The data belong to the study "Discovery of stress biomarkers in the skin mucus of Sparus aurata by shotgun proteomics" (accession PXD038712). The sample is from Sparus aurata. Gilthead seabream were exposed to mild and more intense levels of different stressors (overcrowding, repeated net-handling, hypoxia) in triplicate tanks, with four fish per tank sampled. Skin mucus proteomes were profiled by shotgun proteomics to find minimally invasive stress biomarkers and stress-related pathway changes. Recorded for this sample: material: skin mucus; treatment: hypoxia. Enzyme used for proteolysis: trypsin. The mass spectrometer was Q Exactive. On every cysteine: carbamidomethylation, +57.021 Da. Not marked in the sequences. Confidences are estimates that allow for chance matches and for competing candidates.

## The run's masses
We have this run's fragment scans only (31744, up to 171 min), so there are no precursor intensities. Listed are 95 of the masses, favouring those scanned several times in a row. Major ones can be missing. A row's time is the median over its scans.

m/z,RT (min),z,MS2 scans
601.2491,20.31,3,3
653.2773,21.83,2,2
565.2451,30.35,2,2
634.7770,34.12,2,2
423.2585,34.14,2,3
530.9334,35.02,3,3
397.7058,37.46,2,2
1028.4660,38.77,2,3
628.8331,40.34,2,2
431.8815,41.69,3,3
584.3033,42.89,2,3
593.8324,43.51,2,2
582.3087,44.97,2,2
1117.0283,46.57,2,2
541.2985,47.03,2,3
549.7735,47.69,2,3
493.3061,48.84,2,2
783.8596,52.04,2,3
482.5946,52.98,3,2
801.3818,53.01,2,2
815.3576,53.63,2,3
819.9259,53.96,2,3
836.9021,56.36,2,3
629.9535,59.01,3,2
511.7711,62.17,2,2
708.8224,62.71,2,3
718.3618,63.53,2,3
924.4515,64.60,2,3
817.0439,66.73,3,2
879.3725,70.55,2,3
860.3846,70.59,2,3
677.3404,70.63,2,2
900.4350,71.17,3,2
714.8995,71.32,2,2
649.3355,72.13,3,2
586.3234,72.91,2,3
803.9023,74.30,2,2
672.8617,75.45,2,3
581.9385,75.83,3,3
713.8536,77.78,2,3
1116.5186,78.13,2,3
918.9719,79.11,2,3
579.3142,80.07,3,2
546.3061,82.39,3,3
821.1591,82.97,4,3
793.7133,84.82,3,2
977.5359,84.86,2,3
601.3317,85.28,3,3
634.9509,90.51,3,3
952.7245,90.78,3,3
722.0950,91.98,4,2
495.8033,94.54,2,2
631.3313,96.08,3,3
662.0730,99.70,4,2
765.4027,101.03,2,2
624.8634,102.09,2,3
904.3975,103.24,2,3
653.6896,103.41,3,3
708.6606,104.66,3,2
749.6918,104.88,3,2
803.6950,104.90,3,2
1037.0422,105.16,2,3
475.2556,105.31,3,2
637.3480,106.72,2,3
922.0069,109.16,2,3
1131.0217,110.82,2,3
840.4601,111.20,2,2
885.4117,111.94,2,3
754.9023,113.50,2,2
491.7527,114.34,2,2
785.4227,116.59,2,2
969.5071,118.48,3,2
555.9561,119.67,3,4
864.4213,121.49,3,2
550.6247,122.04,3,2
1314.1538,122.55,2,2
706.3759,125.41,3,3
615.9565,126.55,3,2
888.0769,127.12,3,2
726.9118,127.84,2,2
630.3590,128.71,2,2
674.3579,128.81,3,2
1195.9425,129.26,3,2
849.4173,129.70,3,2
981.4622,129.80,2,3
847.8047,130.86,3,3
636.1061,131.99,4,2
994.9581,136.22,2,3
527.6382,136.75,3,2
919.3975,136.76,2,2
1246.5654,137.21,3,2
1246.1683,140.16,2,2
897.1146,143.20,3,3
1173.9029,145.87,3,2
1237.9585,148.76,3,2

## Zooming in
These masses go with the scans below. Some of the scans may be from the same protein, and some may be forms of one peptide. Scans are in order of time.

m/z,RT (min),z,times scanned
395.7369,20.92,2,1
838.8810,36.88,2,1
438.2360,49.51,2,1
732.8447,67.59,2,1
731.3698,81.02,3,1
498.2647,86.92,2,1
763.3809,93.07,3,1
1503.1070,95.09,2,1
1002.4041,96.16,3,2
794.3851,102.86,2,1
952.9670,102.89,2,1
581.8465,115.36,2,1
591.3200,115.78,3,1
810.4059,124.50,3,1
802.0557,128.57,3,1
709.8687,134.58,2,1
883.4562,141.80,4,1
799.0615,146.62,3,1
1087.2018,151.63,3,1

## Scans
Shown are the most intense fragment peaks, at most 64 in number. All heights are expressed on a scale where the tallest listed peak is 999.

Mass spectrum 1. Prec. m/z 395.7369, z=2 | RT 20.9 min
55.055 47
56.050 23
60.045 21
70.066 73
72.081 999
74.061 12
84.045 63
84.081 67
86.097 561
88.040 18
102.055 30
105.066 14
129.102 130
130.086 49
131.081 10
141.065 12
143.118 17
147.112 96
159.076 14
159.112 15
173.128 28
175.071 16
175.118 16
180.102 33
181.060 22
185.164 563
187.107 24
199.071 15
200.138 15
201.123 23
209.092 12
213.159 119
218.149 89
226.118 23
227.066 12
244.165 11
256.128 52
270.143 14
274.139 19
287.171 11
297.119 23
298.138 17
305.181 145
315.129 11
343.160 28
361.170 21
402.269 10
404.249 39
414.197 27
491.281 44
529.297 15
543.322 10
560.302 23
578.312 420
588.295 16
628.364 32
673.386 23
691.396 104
Peak assignments: 60.05 -> Imm-S | 72.08 -> Imm-V | 84.08 -> Imm-K-17 | 86.10 -> Imm-L/I | 129.10 -> y1-18 | 130.09 -> y1-17 | 131.08 -> SA-28 internal | 141.07 -> SA-18 internal | 147.11 -> y1 | 159.08 -> SA internal | 159.11 -> SV-28 internal | 175.07 -> SS internal | 185.16 -> a2 | 187.11 -> SV internal | 200.14 -> y2-18 | 201.12 -> y2-17 | 213.16 -> b2 | 218.15 -> y2 | 256.13 -> SSV-18 internal | 274.14 -> SSV internal | 287.17 -> y3-18 | 305.18 -> y3 | 361.17 -> SSVS internal | 404.25 -> y4 | 491.28 -> y5 | 560.30 -> y6-18 | 578.31 -> y6 | 673.39 -> y7-18 | 691.40 -> y7
Peptide call: VLSSVSAK
Confidence: 99%
Source protein: 14-3-3 domain-containing protein (ywhaq, A0A671YNB7)

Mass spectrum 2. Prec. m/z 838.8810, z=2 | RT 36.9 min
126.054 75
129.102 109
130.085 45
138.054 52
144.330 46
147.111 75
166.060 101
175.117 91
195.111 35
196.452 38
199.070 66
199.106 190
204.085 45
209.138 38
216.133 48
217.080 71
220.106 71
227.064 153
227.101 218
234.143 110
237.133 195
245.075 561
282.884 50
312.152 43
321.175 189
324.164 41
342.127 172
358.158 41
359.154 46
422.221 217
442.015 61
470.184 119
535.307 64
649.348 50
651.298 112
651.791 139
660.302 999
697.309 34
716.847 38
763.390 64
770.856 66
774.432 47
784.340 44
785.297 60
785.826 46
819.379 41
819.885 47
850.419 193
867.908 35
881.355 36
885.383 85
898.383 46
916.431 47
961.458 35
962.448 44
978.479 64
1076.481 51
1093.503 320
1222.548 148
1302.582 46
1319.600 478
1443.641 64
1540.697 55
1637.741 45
Peak assignments: 129.10 -> y1-18 | 130.09 -> y1-17 | 147.11 -> y1 | 199.11 -> PE-28 internal | 216.13 -> y2-18 | 217.08 -> a2 | 227.06 -> b2-18 | 227.10 -> PE internal | 234.14 -> y2 | 245.08 -> b2 | 321.18 -> y3 | 342.13 -> PED internal | 358.16 -> b3 | 422.22 -> y4 | 470.18 -> PEDQ internal | 535.31 -> y5 | 649.35 -> y6 | 651.30 -> y12-18^2+ | 651.79 -> y12-17^2+ | 660.30 -> y12^2+ | 716.85 -> y13^2+ | 763.39 -> y7 | 850.42 -> y8 | 961.46 -> y9-17 | 978.48 -> y9 | 1076.48 -> y10-17 | 1093.50 -> y10 | 1222.55 -> y11 | 1302.58 -> y12-17 | 1319.60 -> y12
Peptide call: EDIPEDQSNNITSSK
Confidence: 99%
Source protein: Astrocytic phosphoprotein PEA-15 (PEA15, A0A671XDX9)

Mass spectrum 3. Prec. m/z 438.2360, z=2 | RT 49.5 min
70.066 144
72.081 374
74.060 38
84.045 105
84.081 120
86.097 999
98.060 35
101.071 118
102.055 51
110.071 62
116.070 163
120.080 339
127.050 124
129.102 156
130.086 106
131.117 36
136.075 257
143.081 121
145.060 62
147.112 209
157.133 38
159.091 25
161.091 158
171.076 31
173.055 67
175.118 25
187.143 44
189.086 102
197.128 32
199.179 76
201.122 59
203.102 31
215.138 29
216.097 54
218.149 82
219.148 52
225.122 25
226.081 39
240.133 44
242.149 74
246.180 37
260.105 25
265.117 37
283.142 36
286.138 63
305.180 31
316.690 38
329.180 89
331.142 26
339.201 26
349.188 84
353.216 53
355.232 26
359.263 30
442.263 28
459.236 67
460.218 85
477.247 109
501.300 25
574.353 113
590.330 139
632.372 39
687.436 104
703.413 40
Peak assignments: 84.05 -> Imm-Q-17 | 84.08 -> Imm-K-17 | 86.10 -> Imm-L/I | 101.07 -> Imm-Q | 129.10 -> y1-18 | 130.09 -> y1-17 | 145.06 -> a2 | 147.11 -> y1 | 173.06 -> b2 | 201.12 -> y2-17 | 218.15 -> y2 | 286.14 -> b3 | 331.14 -> QMA internal | 349.19 -> y3 | 355.23 -> LIQ internal | 459.24 -> y4-18 | 460.22 -> y4-17 | 477.25 -> y4 | 590.33 -> y5 | 703.41 -> y6
Peptide call: GDLIQMAK
Confidence: 99%
Source protein: 14-3-3 domain-containing protein (ywhaq, A0A671YNB7)

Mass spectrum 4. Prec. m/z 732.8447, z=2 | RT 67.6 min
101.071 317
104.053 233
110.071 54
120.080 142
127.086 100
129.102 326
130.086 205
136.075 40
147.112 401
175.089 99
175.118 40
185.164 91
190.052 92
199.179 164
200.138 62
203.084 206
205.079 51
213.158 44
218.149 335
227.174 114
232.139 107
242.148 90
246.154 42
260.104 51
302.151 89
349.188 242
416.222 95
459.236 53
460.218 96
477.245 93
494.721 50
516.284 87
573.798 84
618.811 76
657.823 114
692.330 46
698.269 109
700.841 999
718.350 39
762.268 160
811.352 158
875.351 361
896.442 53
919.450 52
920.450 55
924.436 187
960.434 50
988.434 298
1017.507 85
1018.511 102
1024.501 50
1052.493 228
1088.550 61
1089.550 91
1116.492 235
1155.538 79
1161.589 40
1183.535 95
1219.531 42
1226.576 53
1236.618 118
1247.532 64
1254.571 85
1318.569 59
Against scan 3, the neutral mass is about 589.22 Da heavier. Shared peaks include scan 3's y1, y2, y3 and y4. Shifted by that mass: scan 3's b2 to 762.27 (b6 here), b3 to 875.35 (b7 here).
Peak assignments: 101.07 -> Imm-Q | 104.05 -> Imm-M | 129.10 -> y1-18 | 130.09 -> y1-17 | 147.11 -> y1 | 190.05 -> b1 | 200.14 -> y2-18 | 218.15 -> y2 | 349.19 -> y3 | 459.24 -> y4-18 | 460.22 -> y4-17 | 477.25 -> y4 | 494.72 -> b8^2+ | 516.28 -> y9^2+ | 573.80 -> y10^2+ | 698.27 -> b6-64 | 700.84 -> p-64^2+ | 762.27 -> b6 | 811.35 -> b7-64 | 875.35 -> b7 | 924.44 -> b8-64 | 960.43 -> a8 | 988.43 -> b8 | 1052.49 -> b9-64 | 1116.49 -> b9 | 1183.54 -> b10-64 | 1219.53 -> a10 | 1247.53 -> b10 | 1254.57 -> b11-64 | 1318.57 -> b11
Peptide call: [Acetyl]-M[Oxidation]EDRGDLIQMAK
Confidence: 99%
Source protein: 14-3-3 domain-containing protein (ywhaq, A0A671YNB7)

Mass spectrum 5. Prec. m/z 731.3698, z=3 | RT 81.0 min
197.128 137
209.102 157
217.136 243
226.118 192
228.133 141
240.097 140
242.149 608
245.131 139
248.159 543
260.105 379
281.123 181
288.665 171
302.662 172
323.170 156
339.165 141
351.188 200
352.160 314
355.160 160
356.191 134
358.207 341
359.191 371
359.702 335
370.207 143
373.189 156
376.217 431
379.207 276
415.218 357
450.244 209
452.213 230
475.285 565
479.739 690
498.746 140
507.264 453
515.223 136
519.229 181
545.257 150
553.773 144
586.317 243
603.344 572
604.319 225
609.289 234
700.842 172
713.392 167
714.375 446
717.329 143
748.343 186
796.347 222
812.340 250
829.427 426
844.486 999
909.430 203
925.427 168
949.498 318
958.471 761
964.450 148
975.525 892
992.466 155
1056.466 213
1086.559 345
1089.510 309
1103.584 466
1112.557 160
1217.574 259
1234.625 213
Peak assignments: 209.10 -> HA internal | 226.12 -> PQ internal | 228.13 -> QV internal | 242.15 -> b2 | 245.13 -> b5-18^2+ | 248.16 -> y2 | 260.11 -> MQ internal | 302.66 -> b6^2+ | 323.17 -> PPQ internal | 351.19 -> b7^2+ | 355.16 -> PQE internal | 356.19 -> QQV internal | 358.21 -> y3-18 | 359.19 -> y3-17 | 370.21 -> LQQ internal | 373.19 -> QML internal | 376.22 -> y3 | 379.21 -> b3 | 415.22 -> b8^2+ | 450.24 -> b4 | 452.21 -> PPQE internal | 475.29 -> y4 | 479.74 -> b9^2+ | 507.26 -> b5 | 545.26 -> b10^2+ | 603.34 -> y5 | 604.32 -> b6 | 609.29 -> b11^2+ | 713.39 -> y6-18 | 714.38 -> y6-17 | 829.43 -> b8 | 844.49 -> y7 | 958.47 -> b9 | 964.45 -> b17-17^2+ | 975.53 -> y8 | 1086.56 -> y9-17 | 1089.51 -> b10 | 1103.58 -> y9 | 1217.57 -> b11 | 1234.63 -> y10
Peptide call: LQHAGPPQEMQMLQQVQTK
Confidence: 99%
Source protein: Serpin B6 (LOC115569725, A0A671Z396)

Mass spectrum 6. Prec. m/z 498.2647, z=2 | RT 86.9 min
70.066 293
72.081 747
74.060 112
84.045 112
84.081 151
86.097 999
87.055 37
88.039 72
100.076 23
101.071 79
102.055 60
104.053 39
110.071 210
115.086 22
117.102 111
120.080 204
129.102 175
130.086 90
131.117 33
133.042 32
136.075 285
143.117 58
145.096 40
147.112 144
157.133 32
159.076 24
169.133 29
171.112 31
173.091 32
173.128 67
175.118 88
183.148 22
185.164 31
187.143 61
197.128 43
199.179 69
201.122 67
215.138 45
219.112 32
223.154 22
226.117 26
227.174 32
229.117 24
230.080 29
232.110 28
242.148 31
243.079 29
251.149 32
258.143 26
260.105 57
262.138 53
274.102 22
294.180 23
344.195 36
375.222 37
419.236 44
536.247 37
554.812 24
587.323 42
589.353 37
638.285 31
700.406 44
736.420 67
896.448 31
Peak assignments: 72.08 -> Imm-V | 74.06 -> Imm-T | 84.08 -> Imm-K-17 | 86.10 -> Imm-L/I | 88.04 -> Imm-D | 120.08 -> Imm-F | 129.10 -> y1-18 | 130.09 -> y1-17 | 133.04 -> Imm-C(cam) | 147.11 -> y1 | 187.14 -> TL-28 internal | 197.13 -> TL-18 internal | 199.18 -> LL-28 internal | 201.12 -> LD-28 internal | 215.14 -> TL internal | 227.17 -> LL internal | 229.12 -> LD internal | 232.11 -> a2 | 260.11 -> b2 | 262.14 -> y2 | 375.22 -> y3 | 589.35 -> y5 | 736.42 -> y6 | 896.45 -> y7
Peptide call: VCFTLLDK
Confidence: 99%
Source protein: YKT6 v-SNARE homolog (S. cerevisiae) (YKT6, A0A671Y4I5)

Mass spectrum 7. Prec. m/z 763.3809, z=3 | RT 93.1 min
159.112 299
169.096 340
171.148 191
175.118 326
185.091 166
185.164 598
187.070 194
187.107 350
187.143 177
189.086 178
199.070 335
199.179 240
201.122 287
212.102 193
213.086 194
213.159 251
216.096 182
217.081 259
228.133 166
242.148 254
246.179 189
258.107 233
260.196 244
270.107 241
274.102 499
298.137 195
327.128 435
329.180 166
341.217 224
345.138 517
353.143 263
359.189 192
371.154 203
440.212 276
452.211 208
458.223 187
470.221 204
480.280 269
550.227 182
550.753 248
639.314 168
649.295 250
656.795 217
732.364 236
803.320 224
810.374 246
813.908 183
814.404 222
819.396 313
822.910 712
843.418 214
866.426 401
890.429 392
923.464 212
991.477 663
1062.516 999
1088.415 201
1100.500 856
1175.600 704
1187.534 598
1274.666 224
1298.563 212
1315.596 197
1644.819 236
Peak assignments: 159.11 -> a2 | 169.10 -> b2-18 | 187.11 -> b2 | 242.15 -> GAL internal | 258.11 -> EGA internal | 260.20 -> y2 | 270.11 -> PDG internal | 274.10 -> SEG internal | 298.14 -> b3-18 | 329.18 -> GALS internal | 345.14 -> SEGA internal | 371.15 -> PDGT internal | 470.22 -> PDGTV internal | 480.28 -> y4 | 732.36 -> y6 | 813.91 -> y16-18^2+ | 814.40 -> y16-17^2+ | 819.40 -> y7 | 822.91 -> y16^2+ | 866.43 -> y17^2+ | 890.43 -> y8 | 991.48 -> y9 | 1062.52 -> y10 | 1175.60 -> y11 | 1274.67 -> y12 | 1644.82 -> y16
Peptide call: VSEGALSPDGTVLATASHDGYIK
Confidence: 90%
Source protein: Enhancer of mRNA-decapping protein 4 (EDC4, A0A671V9L7)

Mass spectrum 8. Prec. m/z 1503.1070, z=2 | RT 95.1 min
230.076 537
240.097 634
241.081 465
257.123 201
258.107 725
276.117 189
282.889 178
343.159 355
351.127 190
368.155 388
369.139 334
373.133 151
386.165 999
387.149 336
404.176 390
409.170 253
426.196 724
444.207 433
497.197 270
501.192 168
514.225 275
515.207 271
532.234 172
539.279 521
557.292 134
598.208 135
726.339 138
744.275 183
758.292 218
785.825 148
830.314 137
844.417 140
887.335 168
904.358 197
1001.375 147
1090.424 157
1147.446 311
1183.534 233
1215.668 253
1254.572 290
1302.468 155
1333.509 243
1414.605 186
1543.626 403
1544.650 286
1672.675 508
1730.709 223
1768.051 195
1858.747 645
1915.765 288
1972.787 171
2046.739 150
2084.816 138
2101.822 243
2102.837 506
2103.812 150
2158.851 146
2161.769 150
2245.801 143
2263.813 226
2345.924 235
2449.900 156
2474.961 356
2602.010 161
Peak assignments: 230.08 -> b2 | 257.12 -> QQ internal | 258.11 -> y2-18 | 276.12 -> y2 | 343.16 -> b3 | 373.13 -> EGEG internal | 386.17 -> y3-18 | 387.15 -> y3-17 | 404.18 -> y3 | 426.20 -> b4-18 | 444.21 -> b4 | 514.23 -> y4-18 | 515.21 -> y4-17 | 532.23 -> y4 | 539.28 -> b5-18 | 557.29 -> b5 | 726.34 -> b6-17 | 830.31 -> y7-17 | 844.42 -> b7 | 887.34 -> y8-17 | 904.36 -> y8 | 1090.42 -> y10 | 1147.45 -> y11 | 1183.53 -> b10 | 1254.57 -> b11 | 1333.51 -> y13 | 1414.61 -> b12 | 1672.68 -> b14 | 1858.75 -> b16 | 1915.77 -> b17 | 1972.79 -> b18 | 2084.82 -> b19-17 | 2101.82 -> b19 | 2102.84 -> b19 isotope | 2158.85 -> b20 | 2161.77 -> y20 | 2245.80 -> y21-17 | 2602.01 -> b24
Peptide call: DNLTLWTSDHACEEGEGGEGGEEQQEQ
Confidence: 99%
Source protein: 14-3-3 domain-containing protein (ywhaq, A0A671YNB7)

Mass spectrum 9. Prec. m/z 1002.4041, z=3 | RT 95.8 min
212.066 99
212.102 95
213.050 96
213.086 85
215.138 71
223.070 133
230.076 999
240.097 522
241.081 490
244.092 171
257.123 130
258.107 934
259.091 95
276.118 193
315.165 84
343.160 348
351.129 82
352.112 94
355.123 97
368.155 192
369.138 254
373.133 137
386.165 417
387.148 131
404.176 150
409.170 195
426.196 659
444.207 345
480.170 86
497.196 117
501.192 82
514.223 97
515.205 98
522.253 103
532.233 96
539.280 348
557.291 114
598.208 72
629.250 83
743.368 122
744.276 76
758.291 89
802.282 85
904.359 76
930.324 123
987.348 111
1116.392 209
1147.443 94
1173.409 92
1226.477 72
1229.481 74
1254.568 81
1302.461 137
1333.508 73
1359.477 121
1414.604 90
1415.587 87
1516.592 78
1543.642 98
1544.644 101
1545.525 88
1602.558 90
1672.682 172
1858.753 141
The same neutral mass as scan 8, at another charge. Shared peaks include scan 8's b14, b16, y2, y3, y4, y8, y11 and y13.
Peak assignments: 212.07 -> b2-18 | 213.05 -> b2-17 | 215.14 -> LT internal | 230.08 -> b2 | 244.09 -> GEG internal | 257.12 -> QQ internal | 258.11 -> y2-18 | 259.09 -> y2-17 | 276.12 -> y2 | 315.17 -> a3 | 343.16 -> b3 | 373.13 -> EGEG internal | 386.17 -> y3-18 | 387.15 -> y3-17 | 404.18 -> y3 | 426.20 -> b4-18 | 444.21 -> b4 | 514.22 -> y4-18 | 515.21 -> y4-17 | 532.23 -> y4 | 539.28 -> b5-18 | 557.29 -> b5 | 743.37 -> b6 | 904.36 -> y8 | 1147.44 -> y11 | 1254.57 -> b11 | 1333.51 -> y13 | 1414.60 -> b12 | 1543.64 -> b13 | 1544.64 -> b13 isotope | 1672.68 -> b14 | 1858.75 -> b16
Peptide call: DNLTLWTSDHACEEGEGGEGGEEQQEQ
Confidence: 99%
Source protein: 14-3-3 domain-containing protein (ywhaq, A0A671YNB7)

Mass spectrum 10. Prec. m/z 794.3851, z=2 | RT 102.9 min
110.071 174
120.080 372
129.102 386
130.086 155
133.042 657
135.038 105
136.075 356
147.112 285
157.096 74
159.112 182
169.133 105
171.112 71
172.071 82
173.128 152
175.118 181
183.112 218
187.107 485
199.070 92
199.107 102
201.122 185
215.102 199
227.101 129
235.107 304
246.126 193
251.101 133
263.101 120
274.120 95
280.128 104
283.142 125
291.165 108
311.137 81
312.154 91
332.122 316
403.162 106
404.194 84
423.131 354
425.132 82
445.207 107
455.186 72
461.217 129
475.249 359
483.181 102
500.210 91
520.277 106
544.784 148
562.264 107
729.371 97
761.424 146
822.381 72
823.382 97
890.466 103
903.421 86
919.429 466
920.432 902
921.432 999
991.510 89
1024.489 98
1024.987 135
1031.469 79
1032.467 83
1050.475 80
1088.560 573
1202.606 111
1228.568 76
Peak assignments: 129.10 -> y1-18 | 130.09 -> y1-17 | 147.11 -> y1 | 187.11 -> a2 | 215.10 -> b2 | 483.18 -> b5-17 | 500.21 -> b5 | 520.28 -> y4 | 544.78 -> y9^2+ | 761.42 -> y6 | 890.47 -> y7 | 991.51 -> y8 | 1050.48 -> b10-18 | 1088.56 -> y9 | 1202.61 -> y10
Peptide call: DVGNNPTELQEMLK
Confidence: 99%
Source protein: Membrane palmitoylated protein 2 (pals2b, A0A671XIS7)

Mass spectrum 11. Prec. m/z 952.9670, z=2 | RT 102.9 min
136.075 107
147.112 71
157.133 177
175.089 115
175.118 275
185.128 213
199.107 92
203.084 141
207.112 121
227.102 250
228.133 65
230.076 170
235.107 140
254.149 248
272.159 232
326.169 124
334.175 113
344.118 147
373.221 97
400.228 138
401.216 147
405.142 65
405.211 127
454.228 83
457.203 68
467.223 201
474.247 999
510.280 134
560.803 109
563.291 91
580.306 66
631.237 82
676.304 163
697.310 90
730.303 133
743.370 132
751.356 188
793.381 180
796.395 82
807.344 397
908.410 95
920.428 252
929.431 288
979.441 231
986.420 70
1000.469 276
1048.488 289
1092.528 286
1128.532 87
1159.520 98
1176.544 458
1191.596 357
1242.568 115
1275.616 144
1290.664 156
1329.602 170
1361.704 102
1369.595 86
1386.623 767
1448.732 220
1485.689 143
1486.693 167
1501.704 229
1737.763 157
Peak assignments: 136.08 -> Imm-Y | 175.12 -> y1 | 230.08 -> b2 | 254.15 -> LSA-18 internal | 272.16 -> LSA internal | 344.12 -> b3 | 400.23 -> y3 | 457.20 -> b4 | 563.29 -> y4 | 697.31 -> b7-17 | 793.38 -> y6 | 908.41 -> y7 | 979.44 -> y8 | 1092.53 -> y9 | 1191.60 -> y10 | 1290.66 -> y11 | 1361.70 -> y12 | 1448.73 -> y13
Peptide call: NDNLSAVVIADTEYPQR
Confidence: 99%
Source protein: YKT6 v-SNARE homolog (S. cerevisiae) (YKT6, A0A671Y4I5)
Another precursor seems to contribute: AMSDPEVQQIMSDPAMR, 2+, precursor 953.42. Ions: 203.08 -> b2 | 405.14 -> b4 | 474.25 -> y4 | 631.24 -> b6 | 676.30 -> y6 | 730.30 -> b7 | 807.34 -> y7 | 920.43 -> y8 | 986.42 -> b9 | 1048.49 -> y9 | 1176.54 -> y10 | 1275.62 -> y11 | 1501.70 -> y13

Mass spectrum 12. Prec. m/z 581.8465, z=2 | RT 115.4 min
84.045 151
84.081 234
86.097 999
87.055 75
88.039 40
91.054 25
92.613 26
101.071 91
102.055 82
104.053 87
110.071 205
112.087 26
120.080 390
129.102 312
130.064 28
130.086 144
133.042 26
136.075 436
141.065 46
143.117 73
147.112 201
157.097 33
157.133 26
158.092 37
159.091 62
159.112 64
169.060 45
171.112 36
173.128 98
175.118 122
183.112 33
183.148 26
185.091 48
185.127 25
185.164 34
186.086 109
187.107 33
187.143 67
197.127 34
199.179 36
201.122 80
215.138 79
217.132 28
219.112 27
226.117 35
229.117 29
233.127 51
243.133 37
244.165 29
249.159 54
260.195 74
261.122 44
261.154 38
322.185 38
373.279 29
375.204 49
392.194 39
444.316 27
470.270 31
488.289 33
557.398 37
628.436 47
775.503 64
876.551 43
Peak assignments: 84.08 -> Imm-K-17 | 86.10 -> Imm-L/I | 87.06 -> Imm-N | 120.08 -> Imm-F | 129.10 -> y1-18 | 130.09 -> y1-17 | 147.11 -> y1 | 158.09 -> a2 | 169.06 -> b2-17 | 186.09 -> b2 | 260.20 -> y2 | 373.28 -> y3 | 444.32 -> y4 | 557.40 -> y5 | 628.44 -> y6 | 775.50 -> y7 | 876.55 -> y8
Peptide call: ANTTFALALLK
Confidence: 99%
Source protein: a variant or close relative of Serpin B6 (LOC115569725, A0A671Z396)

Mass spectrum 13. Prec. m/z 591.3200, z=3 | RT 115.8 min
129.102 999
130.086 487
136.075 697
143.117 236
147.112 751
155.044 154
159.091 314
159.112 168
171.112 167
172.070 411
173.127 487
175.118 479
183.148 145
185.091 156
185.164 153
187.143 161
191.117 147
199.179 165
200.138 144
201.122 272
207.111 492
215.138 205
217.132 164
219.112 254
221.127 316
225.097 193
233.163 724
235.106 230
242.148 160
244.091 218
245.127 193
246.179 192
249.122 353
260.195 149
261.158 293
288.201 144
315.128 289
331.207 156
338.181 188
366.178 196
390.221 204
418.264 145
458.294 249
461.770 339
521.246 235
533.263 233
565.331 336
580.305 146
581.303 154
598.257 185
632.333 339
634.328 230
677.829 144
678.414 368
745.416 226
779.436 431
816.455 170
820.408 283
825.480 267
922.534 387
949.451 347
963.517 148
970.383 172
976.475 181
Peak assignments: 129.10 -> y1-18 | 130.09 -> y1-17 | 147.11 -> y1 | 233.16 -> a2 | 261.16 -> b2 | 390.22 -> y7^2+ | 458.29 -> y4 | 632.33 -> y11^2+ | 779.44 -> y7 | 976.48 -> b8-17
Peptide call: LFTFLQQDPHSPLTK
Confidence: 90%
Source protein: Enhancer of mRNA-decapping protein 4 (EDC4, A0A671V9L7)
Another precursor seems to contribute: GNSPFIFSLAK, 2+, precursor 590.82. Ions: 172.07 -> b2 | 418.26 -> y4 | 565.33 -> y5 | 678.41 -> y6 | 825.48 -> y7 | 922.53 -> y8

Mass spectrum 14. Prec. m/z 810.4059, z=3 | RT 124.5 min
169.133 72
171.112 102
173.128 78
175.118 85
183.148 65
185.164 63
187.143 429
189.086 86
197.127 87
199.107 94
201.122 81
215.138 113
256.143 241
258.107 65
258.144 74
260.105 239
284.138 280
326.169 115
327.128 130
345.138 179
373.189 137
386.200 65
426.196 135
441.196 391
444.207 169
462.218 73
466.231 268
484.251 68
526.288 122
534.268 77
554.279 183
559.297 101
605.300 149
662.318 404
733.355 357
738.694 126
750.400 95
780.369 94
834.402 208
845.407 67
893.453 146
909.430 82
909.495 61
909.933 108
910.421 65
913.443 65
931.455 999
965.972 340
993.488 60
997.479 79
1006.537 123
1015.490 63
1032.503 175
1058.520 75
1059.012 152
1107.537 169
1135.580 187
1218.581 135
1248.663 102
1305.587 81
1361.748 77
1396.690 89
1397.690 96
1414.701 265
Peak assignments: 169.13 -> VP-28 internal | 171.11 -> TP-28 internal | 175.12 -> y1 | 189.09 -> b2 | 197.13 -> VP internal | 199.11 -> TP internal | 258.11 -> b3-18 | 326.17 -> PLD internal | 345.14 -> b4-18 | 441.20 -> PLDD internal | 444.21 -> b5-18 | 462.22 -> b5 | 466.23 -> y10^2+ | 484.25 -> PVWT internal | 554.28 -> PLDDI internal | 605.30 -> y6 | 662.32 -> y7 | 733.36 -> y8 | 834.40 -> y9 | 913.44 -> y10-18 | 931.46 -> y10 | 997.48 -> b10-18 | 1015.49 -> b10 | 1032.50 -> y11 | 1218.58 -> y12 | 1396.69 -> y14-18 | 1397.69 -> b13 | 1414.70 -> y14
Peptide call: TSSSVPLDDIPVWTPTAGGSGQTR
Confidence: 90%
Source protein: Mono-ADP ribosylhydrolase 1 (MACROD1, A0A671X1P6)

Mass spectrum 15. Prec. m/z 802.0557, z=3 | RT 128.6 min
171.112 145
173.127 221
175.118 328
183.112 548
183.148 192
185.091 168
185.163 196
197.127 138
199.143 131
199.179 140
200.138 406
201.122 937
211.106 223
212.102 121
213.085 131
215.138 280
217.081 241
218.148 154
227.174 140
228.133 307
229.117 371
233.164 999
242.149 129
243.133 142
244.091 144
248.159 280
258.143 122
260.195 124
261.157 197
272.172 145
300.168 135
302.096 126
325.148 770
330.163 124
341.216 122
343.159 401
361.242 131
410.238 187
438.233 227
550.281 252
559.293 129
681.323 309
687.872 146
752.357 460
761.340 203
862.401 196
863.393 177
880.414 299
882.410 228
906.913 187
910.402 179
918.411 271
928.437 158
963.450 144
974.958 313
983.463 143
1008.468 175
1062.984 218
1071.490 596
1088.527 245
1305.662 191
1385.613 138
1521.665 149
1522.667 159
Peak assignments: 200.14 -> y2-18 | 201.12 -> a2 | 211.11 -> b2-18 | 218.15 -> y2 | 229.12 -> b2 | 325.15 -> b3-18 | 341.22 -> NLL internal | 343.16 -> b3 | 438.23 -> b4-18 | 550.28 -> y6 | 681.32 -> y7 | 752.36 -> y8 | 761.34 -> y14^2+ | 862.40 -> y9-18 | 863.39 -> y9-17 | 880.41 -> y9 | 918.41 -> y17^2+ | 974.96 -> y18^2+ | 1008.47 -> y10 | 1088.53 -> y20^2+ | 1521.67 -> y14 | 1522.67 -> y14 isotope
Peptide call: EVNLLNSIHDNFQQAMSSSAAK
Confidence: 99%
Source protein: Coiled-coil domain-containing protein 93 (CCDC93, A0A671TNA8)

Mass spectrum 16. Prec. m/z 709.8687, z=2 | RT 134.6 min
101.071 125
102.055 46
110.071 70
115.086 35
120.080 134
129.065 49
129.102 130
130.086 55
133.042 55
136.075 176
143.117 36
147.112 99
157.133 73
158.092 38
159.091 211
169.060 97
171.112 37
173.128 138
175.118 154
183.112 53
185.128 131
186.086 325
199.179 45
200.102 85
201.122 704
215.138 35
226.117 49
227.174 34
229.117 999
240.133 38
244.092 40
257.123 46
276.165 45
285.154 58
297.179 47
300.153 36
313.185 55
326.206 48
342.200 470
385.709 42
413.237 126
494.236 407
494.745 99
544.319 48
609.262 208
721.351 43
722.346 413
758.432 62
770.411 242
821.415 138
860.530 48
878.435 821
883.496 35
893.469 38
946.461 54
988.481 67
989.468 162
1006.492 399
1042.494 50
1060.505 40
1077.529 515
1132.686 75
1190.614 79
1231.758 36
Peak assignments: 101.07 -> Imm-Q | 157.13 -> LA-28 internal | 158.09 -> y1-17 | 175.12 -> y1 | 185.13 -> LA internal | 186.09 -> QG internal | 199.18 -> LL-28 internal | 200.10 -> AQ internal | 201.12 -> a2 | 227.17 -> LL internal | 229.12 -> b2 | 257.12 -> AQG internal | 276.17 -> y2 | 285.15 -> QGV internal | 313.19 -> LAQ internal | 342.20 -> b3 | 413.24 -> b4 | 494.24 -> y4 | 494.75 -> y9-18^2+ | 609.26 -> y5 | 722.35 -> y6 | 821.42 -> y7 | 878.44 -> y8 | 988.48 -> y9-18 | 989.47 -> y9-17 | 1006.49 -> y9 | 1060.51 -> y10-17 | 1077.53 -> y10 | 1190.61 -> y11
Peptide call: DLLAQGVLDSMTR
Confidence: 99%
Source protein: Serpin B6 (LOC115569725, A0A671Z396)

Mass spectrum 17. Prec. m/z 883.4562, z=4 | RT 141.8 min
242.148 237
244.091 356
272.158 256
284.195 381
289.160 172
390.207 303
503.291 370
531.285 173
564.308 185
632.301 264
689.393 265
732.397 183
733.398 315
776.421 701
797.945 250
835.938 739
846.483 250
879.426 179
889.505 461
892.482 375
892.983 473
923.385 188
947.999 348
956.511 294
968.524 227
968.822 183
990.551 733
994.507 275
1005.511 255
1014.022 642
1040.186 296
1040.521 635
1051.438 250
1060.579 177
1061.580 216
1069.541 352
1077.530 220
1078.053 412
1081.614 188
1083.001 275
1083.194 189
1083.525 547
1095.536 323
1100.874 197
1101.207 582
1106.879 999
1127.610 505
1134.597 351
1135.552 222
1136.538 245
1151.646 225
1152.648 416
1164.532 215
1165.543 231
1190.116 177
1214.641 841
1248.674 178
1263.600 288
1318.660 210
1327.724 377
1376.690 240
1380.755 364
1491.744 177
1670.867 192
Peak assignments: 242.15 -> QL internal | 244.09 -> QD internal | 284.20 -> b3 | 289.16 -> y2 | 390.21 -> y3 | 503.29 -> y4 | 564.31 -> y10^2+ | 632.30 -> b11^2+ | 689.39 -> y6 | 776.42 -> y7 | 835.94 -> y15^2+ | 879.43 -> b8 | 889.51 -> y8 | 892.48 -> y16^2+ | 892.98 -> y16^2+ isotope | 948.00 -> y17-17^2+ | 956.51 -> y17^2+ | 990.55 -> y9 | 1005.51 -> y18-17^2+ | 1014.02 -> y18^2+ | 1040.19 -> y27^3+ | 1040.52 -> y27^3+ isotope | 1069.54 -> y19-17^2+ | 1078.05 -> y19^2+ | 1083.19 -> y28^3+ | 1083.53 -> y28^3+ isotope | 1106.88 -> y29^3+ | 1127.61 -> y10 | 1134.60 -> y20^2+ | 1135.55 -> b10 | 1190.12 -> y21-17^2+ | 1214.64 -> y11 | 1263.60 -> b11 | 1327.72 -> y12 | 1376.69 -> b12 | 1670.87 -> y15
Peptide call: VLAESQNHQQQLQDQLSQQLSHTLSSVLTNR
Confidence: 99%
Source protein: Enhancer of mRNA-decapping protein 4 (EDC4, A0A671V9L7)

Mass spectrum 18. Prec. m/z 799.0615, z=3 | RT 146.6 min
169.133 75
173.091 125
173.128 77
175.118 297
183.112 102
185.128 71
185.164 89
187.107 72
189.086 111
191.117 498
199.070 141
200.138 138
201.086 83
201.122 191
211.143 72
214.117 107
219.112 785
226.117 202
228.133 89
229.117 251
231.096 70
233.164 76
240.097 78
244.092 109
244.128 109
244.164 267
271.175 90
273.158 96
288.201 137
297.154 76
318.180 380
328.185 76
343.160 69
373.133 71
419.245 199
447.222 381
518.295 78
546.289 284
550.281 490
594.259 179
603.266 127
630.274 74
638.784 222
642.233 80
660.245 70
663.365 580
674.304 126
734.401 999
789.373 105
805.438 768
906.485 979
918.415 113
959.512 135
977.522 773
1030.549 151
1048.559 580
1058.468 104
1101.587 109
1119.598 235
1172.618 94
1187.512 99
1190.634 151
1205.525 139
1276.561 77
Peak assignments: 173.09 -> AT internal | 175.12 -> y1 | 185.13 -> AI internal | 191.12 -> a2 | 201.09 -> EA internal | 201.12 -> VE-28 internal | 214.12 -> VN internal | 219.11 -> b2 | 226.12 -> AAT-18 internal | 229.12 -> VE internal | 231.10 -> TE internal | 244.09 -> NE internal | 244.13 -> AAT internal | 271.18 -> y2-17 | 288.20 -> y2 | 318.18 -> b3 | 328.19 -> VEV internal | 343.16 -> EVN internal | 373.13 -> NEE internal | 419.25 -> y3 | 447.22 -> b4 | 518.30 -> a5 | 546.29 -> b5 | 550.28 -> y4 | 663.37 -> y5 | 734.40 -> y6 | 789.37 -> b7 | 805.44 -> y7 | 906.49 -> y8 | 918.42 -> b8 | 959.51 -> y9-18 | 977.52 -> y9 | 1030.55 -> y10-18 | 1048.56 -> y10 | 1058.47 -> b10-18 | 1101.59 -> y11-18 | 1119.60 -> y11 | 1172.62 -> y12-18 | 1187.51 -> b11-18 | 1190.63 -> y12 | 1205.53 -> b11 | 1276.56 -> b12
Peptide call: AFVEVNEEGTEAAAATAAIMMLR
Confidence: 99%
Source protein: Serpin B6 (LOC115569725, A0A671Z396)

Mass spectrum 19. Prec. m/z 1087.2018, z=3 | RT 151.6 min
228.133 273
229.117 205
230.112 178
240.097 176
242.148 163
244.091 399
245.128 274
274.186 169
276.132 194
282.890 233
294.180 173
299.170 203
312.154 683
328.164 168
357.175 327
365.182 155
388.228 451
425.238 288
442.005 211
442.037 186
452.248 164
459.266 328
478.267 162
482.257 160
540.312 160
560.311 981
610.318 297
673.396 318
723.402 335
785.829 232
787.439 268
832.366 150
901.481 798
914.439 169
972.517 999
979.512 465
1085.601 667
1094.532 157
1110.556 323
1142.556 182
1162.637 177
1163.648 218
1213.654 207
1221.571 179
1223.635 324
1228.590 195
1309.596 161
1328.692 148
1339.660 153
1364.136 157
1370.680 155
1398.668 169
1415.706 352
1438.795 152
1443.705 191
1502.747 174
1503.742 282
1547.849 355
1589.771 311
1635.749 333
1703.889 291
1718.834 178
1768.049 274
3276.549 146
Peak assignments: 228.13 -> NI internal | 229.12 -> ID internal | 242.15 -> QL internal | 244.09 -> DQ internal | 274.19 -> y2 | 276.13 -> FQ internal | 299.17 -> IGQ internal | 312.15 -> b3 | 357.18 -> DQL internal | 388.23 -> y3 | 425.24 -> b4 | 459.27 -> y4 | 482.26 -> b5 | 560.31 -> y5 | 610.32 -> b6 | 673.40 -> y6 | 723.40 -> b7 | 787.44 -> y7 | 901.48 -> y8 | 972.52 -> y9 | 979.51 -> b9 | 1085.60 -> y10 | 1110.56 -> b10 | 1213.65 -> y11 | 1223.64 -> b11 | 1328.69 -> y12 | 1415.71 -> y13 | 1502.75 -> y14 | 1503.74 -> y14 isotope | 1589.77 -> y15
Peptide call: DPVIGQLQQMIDGFQSSSDQLANNITANVR
Confidence: 99%
Source protein: Enhancer of mRNA-decapping protein 4 (EDC4, A0A671V9L7)

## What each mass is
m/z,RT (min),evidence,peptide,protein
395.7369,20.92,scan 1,VLSSVSAK,ywhaq
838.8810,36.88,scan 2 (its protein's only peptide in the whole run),EDIPEDQSNNITSSK,PEA15 (rests on one peptide)
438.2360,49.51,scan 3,GDLIQMAK,ywhaq
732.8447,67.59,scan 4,[Acetyl]-M[Oxidation]EDRGDLIQMAK,ywhaq
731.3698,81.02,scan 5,LQHAGPPQEMQMLQQVQTK,Serpin B6 (A0A671Z396)
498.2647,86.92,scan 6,VCFTLLDK,YKT6
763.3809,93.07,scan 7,VSEGALSPDGTVLATASHDGYIK,EDC4
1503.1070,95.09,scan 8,DNLTLWTSDHACEEGEGGEGGEEQQEQ,ywhaq
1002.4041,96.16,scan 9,DNLTLWTSDHACEEGEGGEGGEEQQEQ,ywhaq
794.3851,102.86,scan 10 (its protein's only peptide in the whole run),DVGNNPTELQEMLK,pals2b (rests on one peptide)
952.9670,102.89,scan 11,NDNLSAVVIADTEYPQR,YKT6
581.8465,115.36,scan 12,ANTTFALALLK,a variant or close relative of Serpin B6 (A0A671Z396)
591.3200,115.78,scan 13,LFTFLQQDPHSPLTK,EDC4
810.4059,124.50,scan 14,TSSSVPLDDIPVWTPTAGGSGQTR,MACROD1
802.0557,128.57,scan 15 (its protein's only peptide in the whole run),EVNLLNSIHDNFQQAMSSSAAK,CCDC93 (rests on one peptide)
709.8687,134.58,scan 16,DLLAQGVLDSMTR,Serpin B6 (A0A671Z396)
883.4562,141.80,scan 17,VLAESQNHQQQLQDQLSQQLSHTLSSVLTNR,EDC4
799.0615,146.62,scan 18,AFVEVNEEGTEAAAATAAIMMLR,Serpin B6 (A0A671Z396)
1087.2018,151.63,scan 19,DPVIGQLQQMIDGFQSSSDQLANNITANVR,EDC4

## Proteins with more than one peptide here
- Scans 1, 3, 4, 8 and 9: 4 peptides of 14-3-3 domain-containing protein (ywhaq, A0A671YNB7). These scans cover residues 1-12, 62-69 and 241-267 of its 267 residues.
- Scans 5, 12, 16 and 18: 4 peptides of Serpin B6 (LOC115569725, A0A671Z396) or of its close relatives.
- Scans 6 and 11: 2 peptides of YKT6 v-SNARE homolog (S. cerevisiae) (YKT6, A0A671Y4I5). These scans cover residues 89-113 of its 215 residues.
- Scans 7, 13, 17 and 19: 4 peptides of Enhancer of mRNA-decapping protein 4 (EDC4, A0A671V9L7). These scans cover residues 303-325, 1003-1033, 1163-1192 and 1364-1378 of its 1393 residues.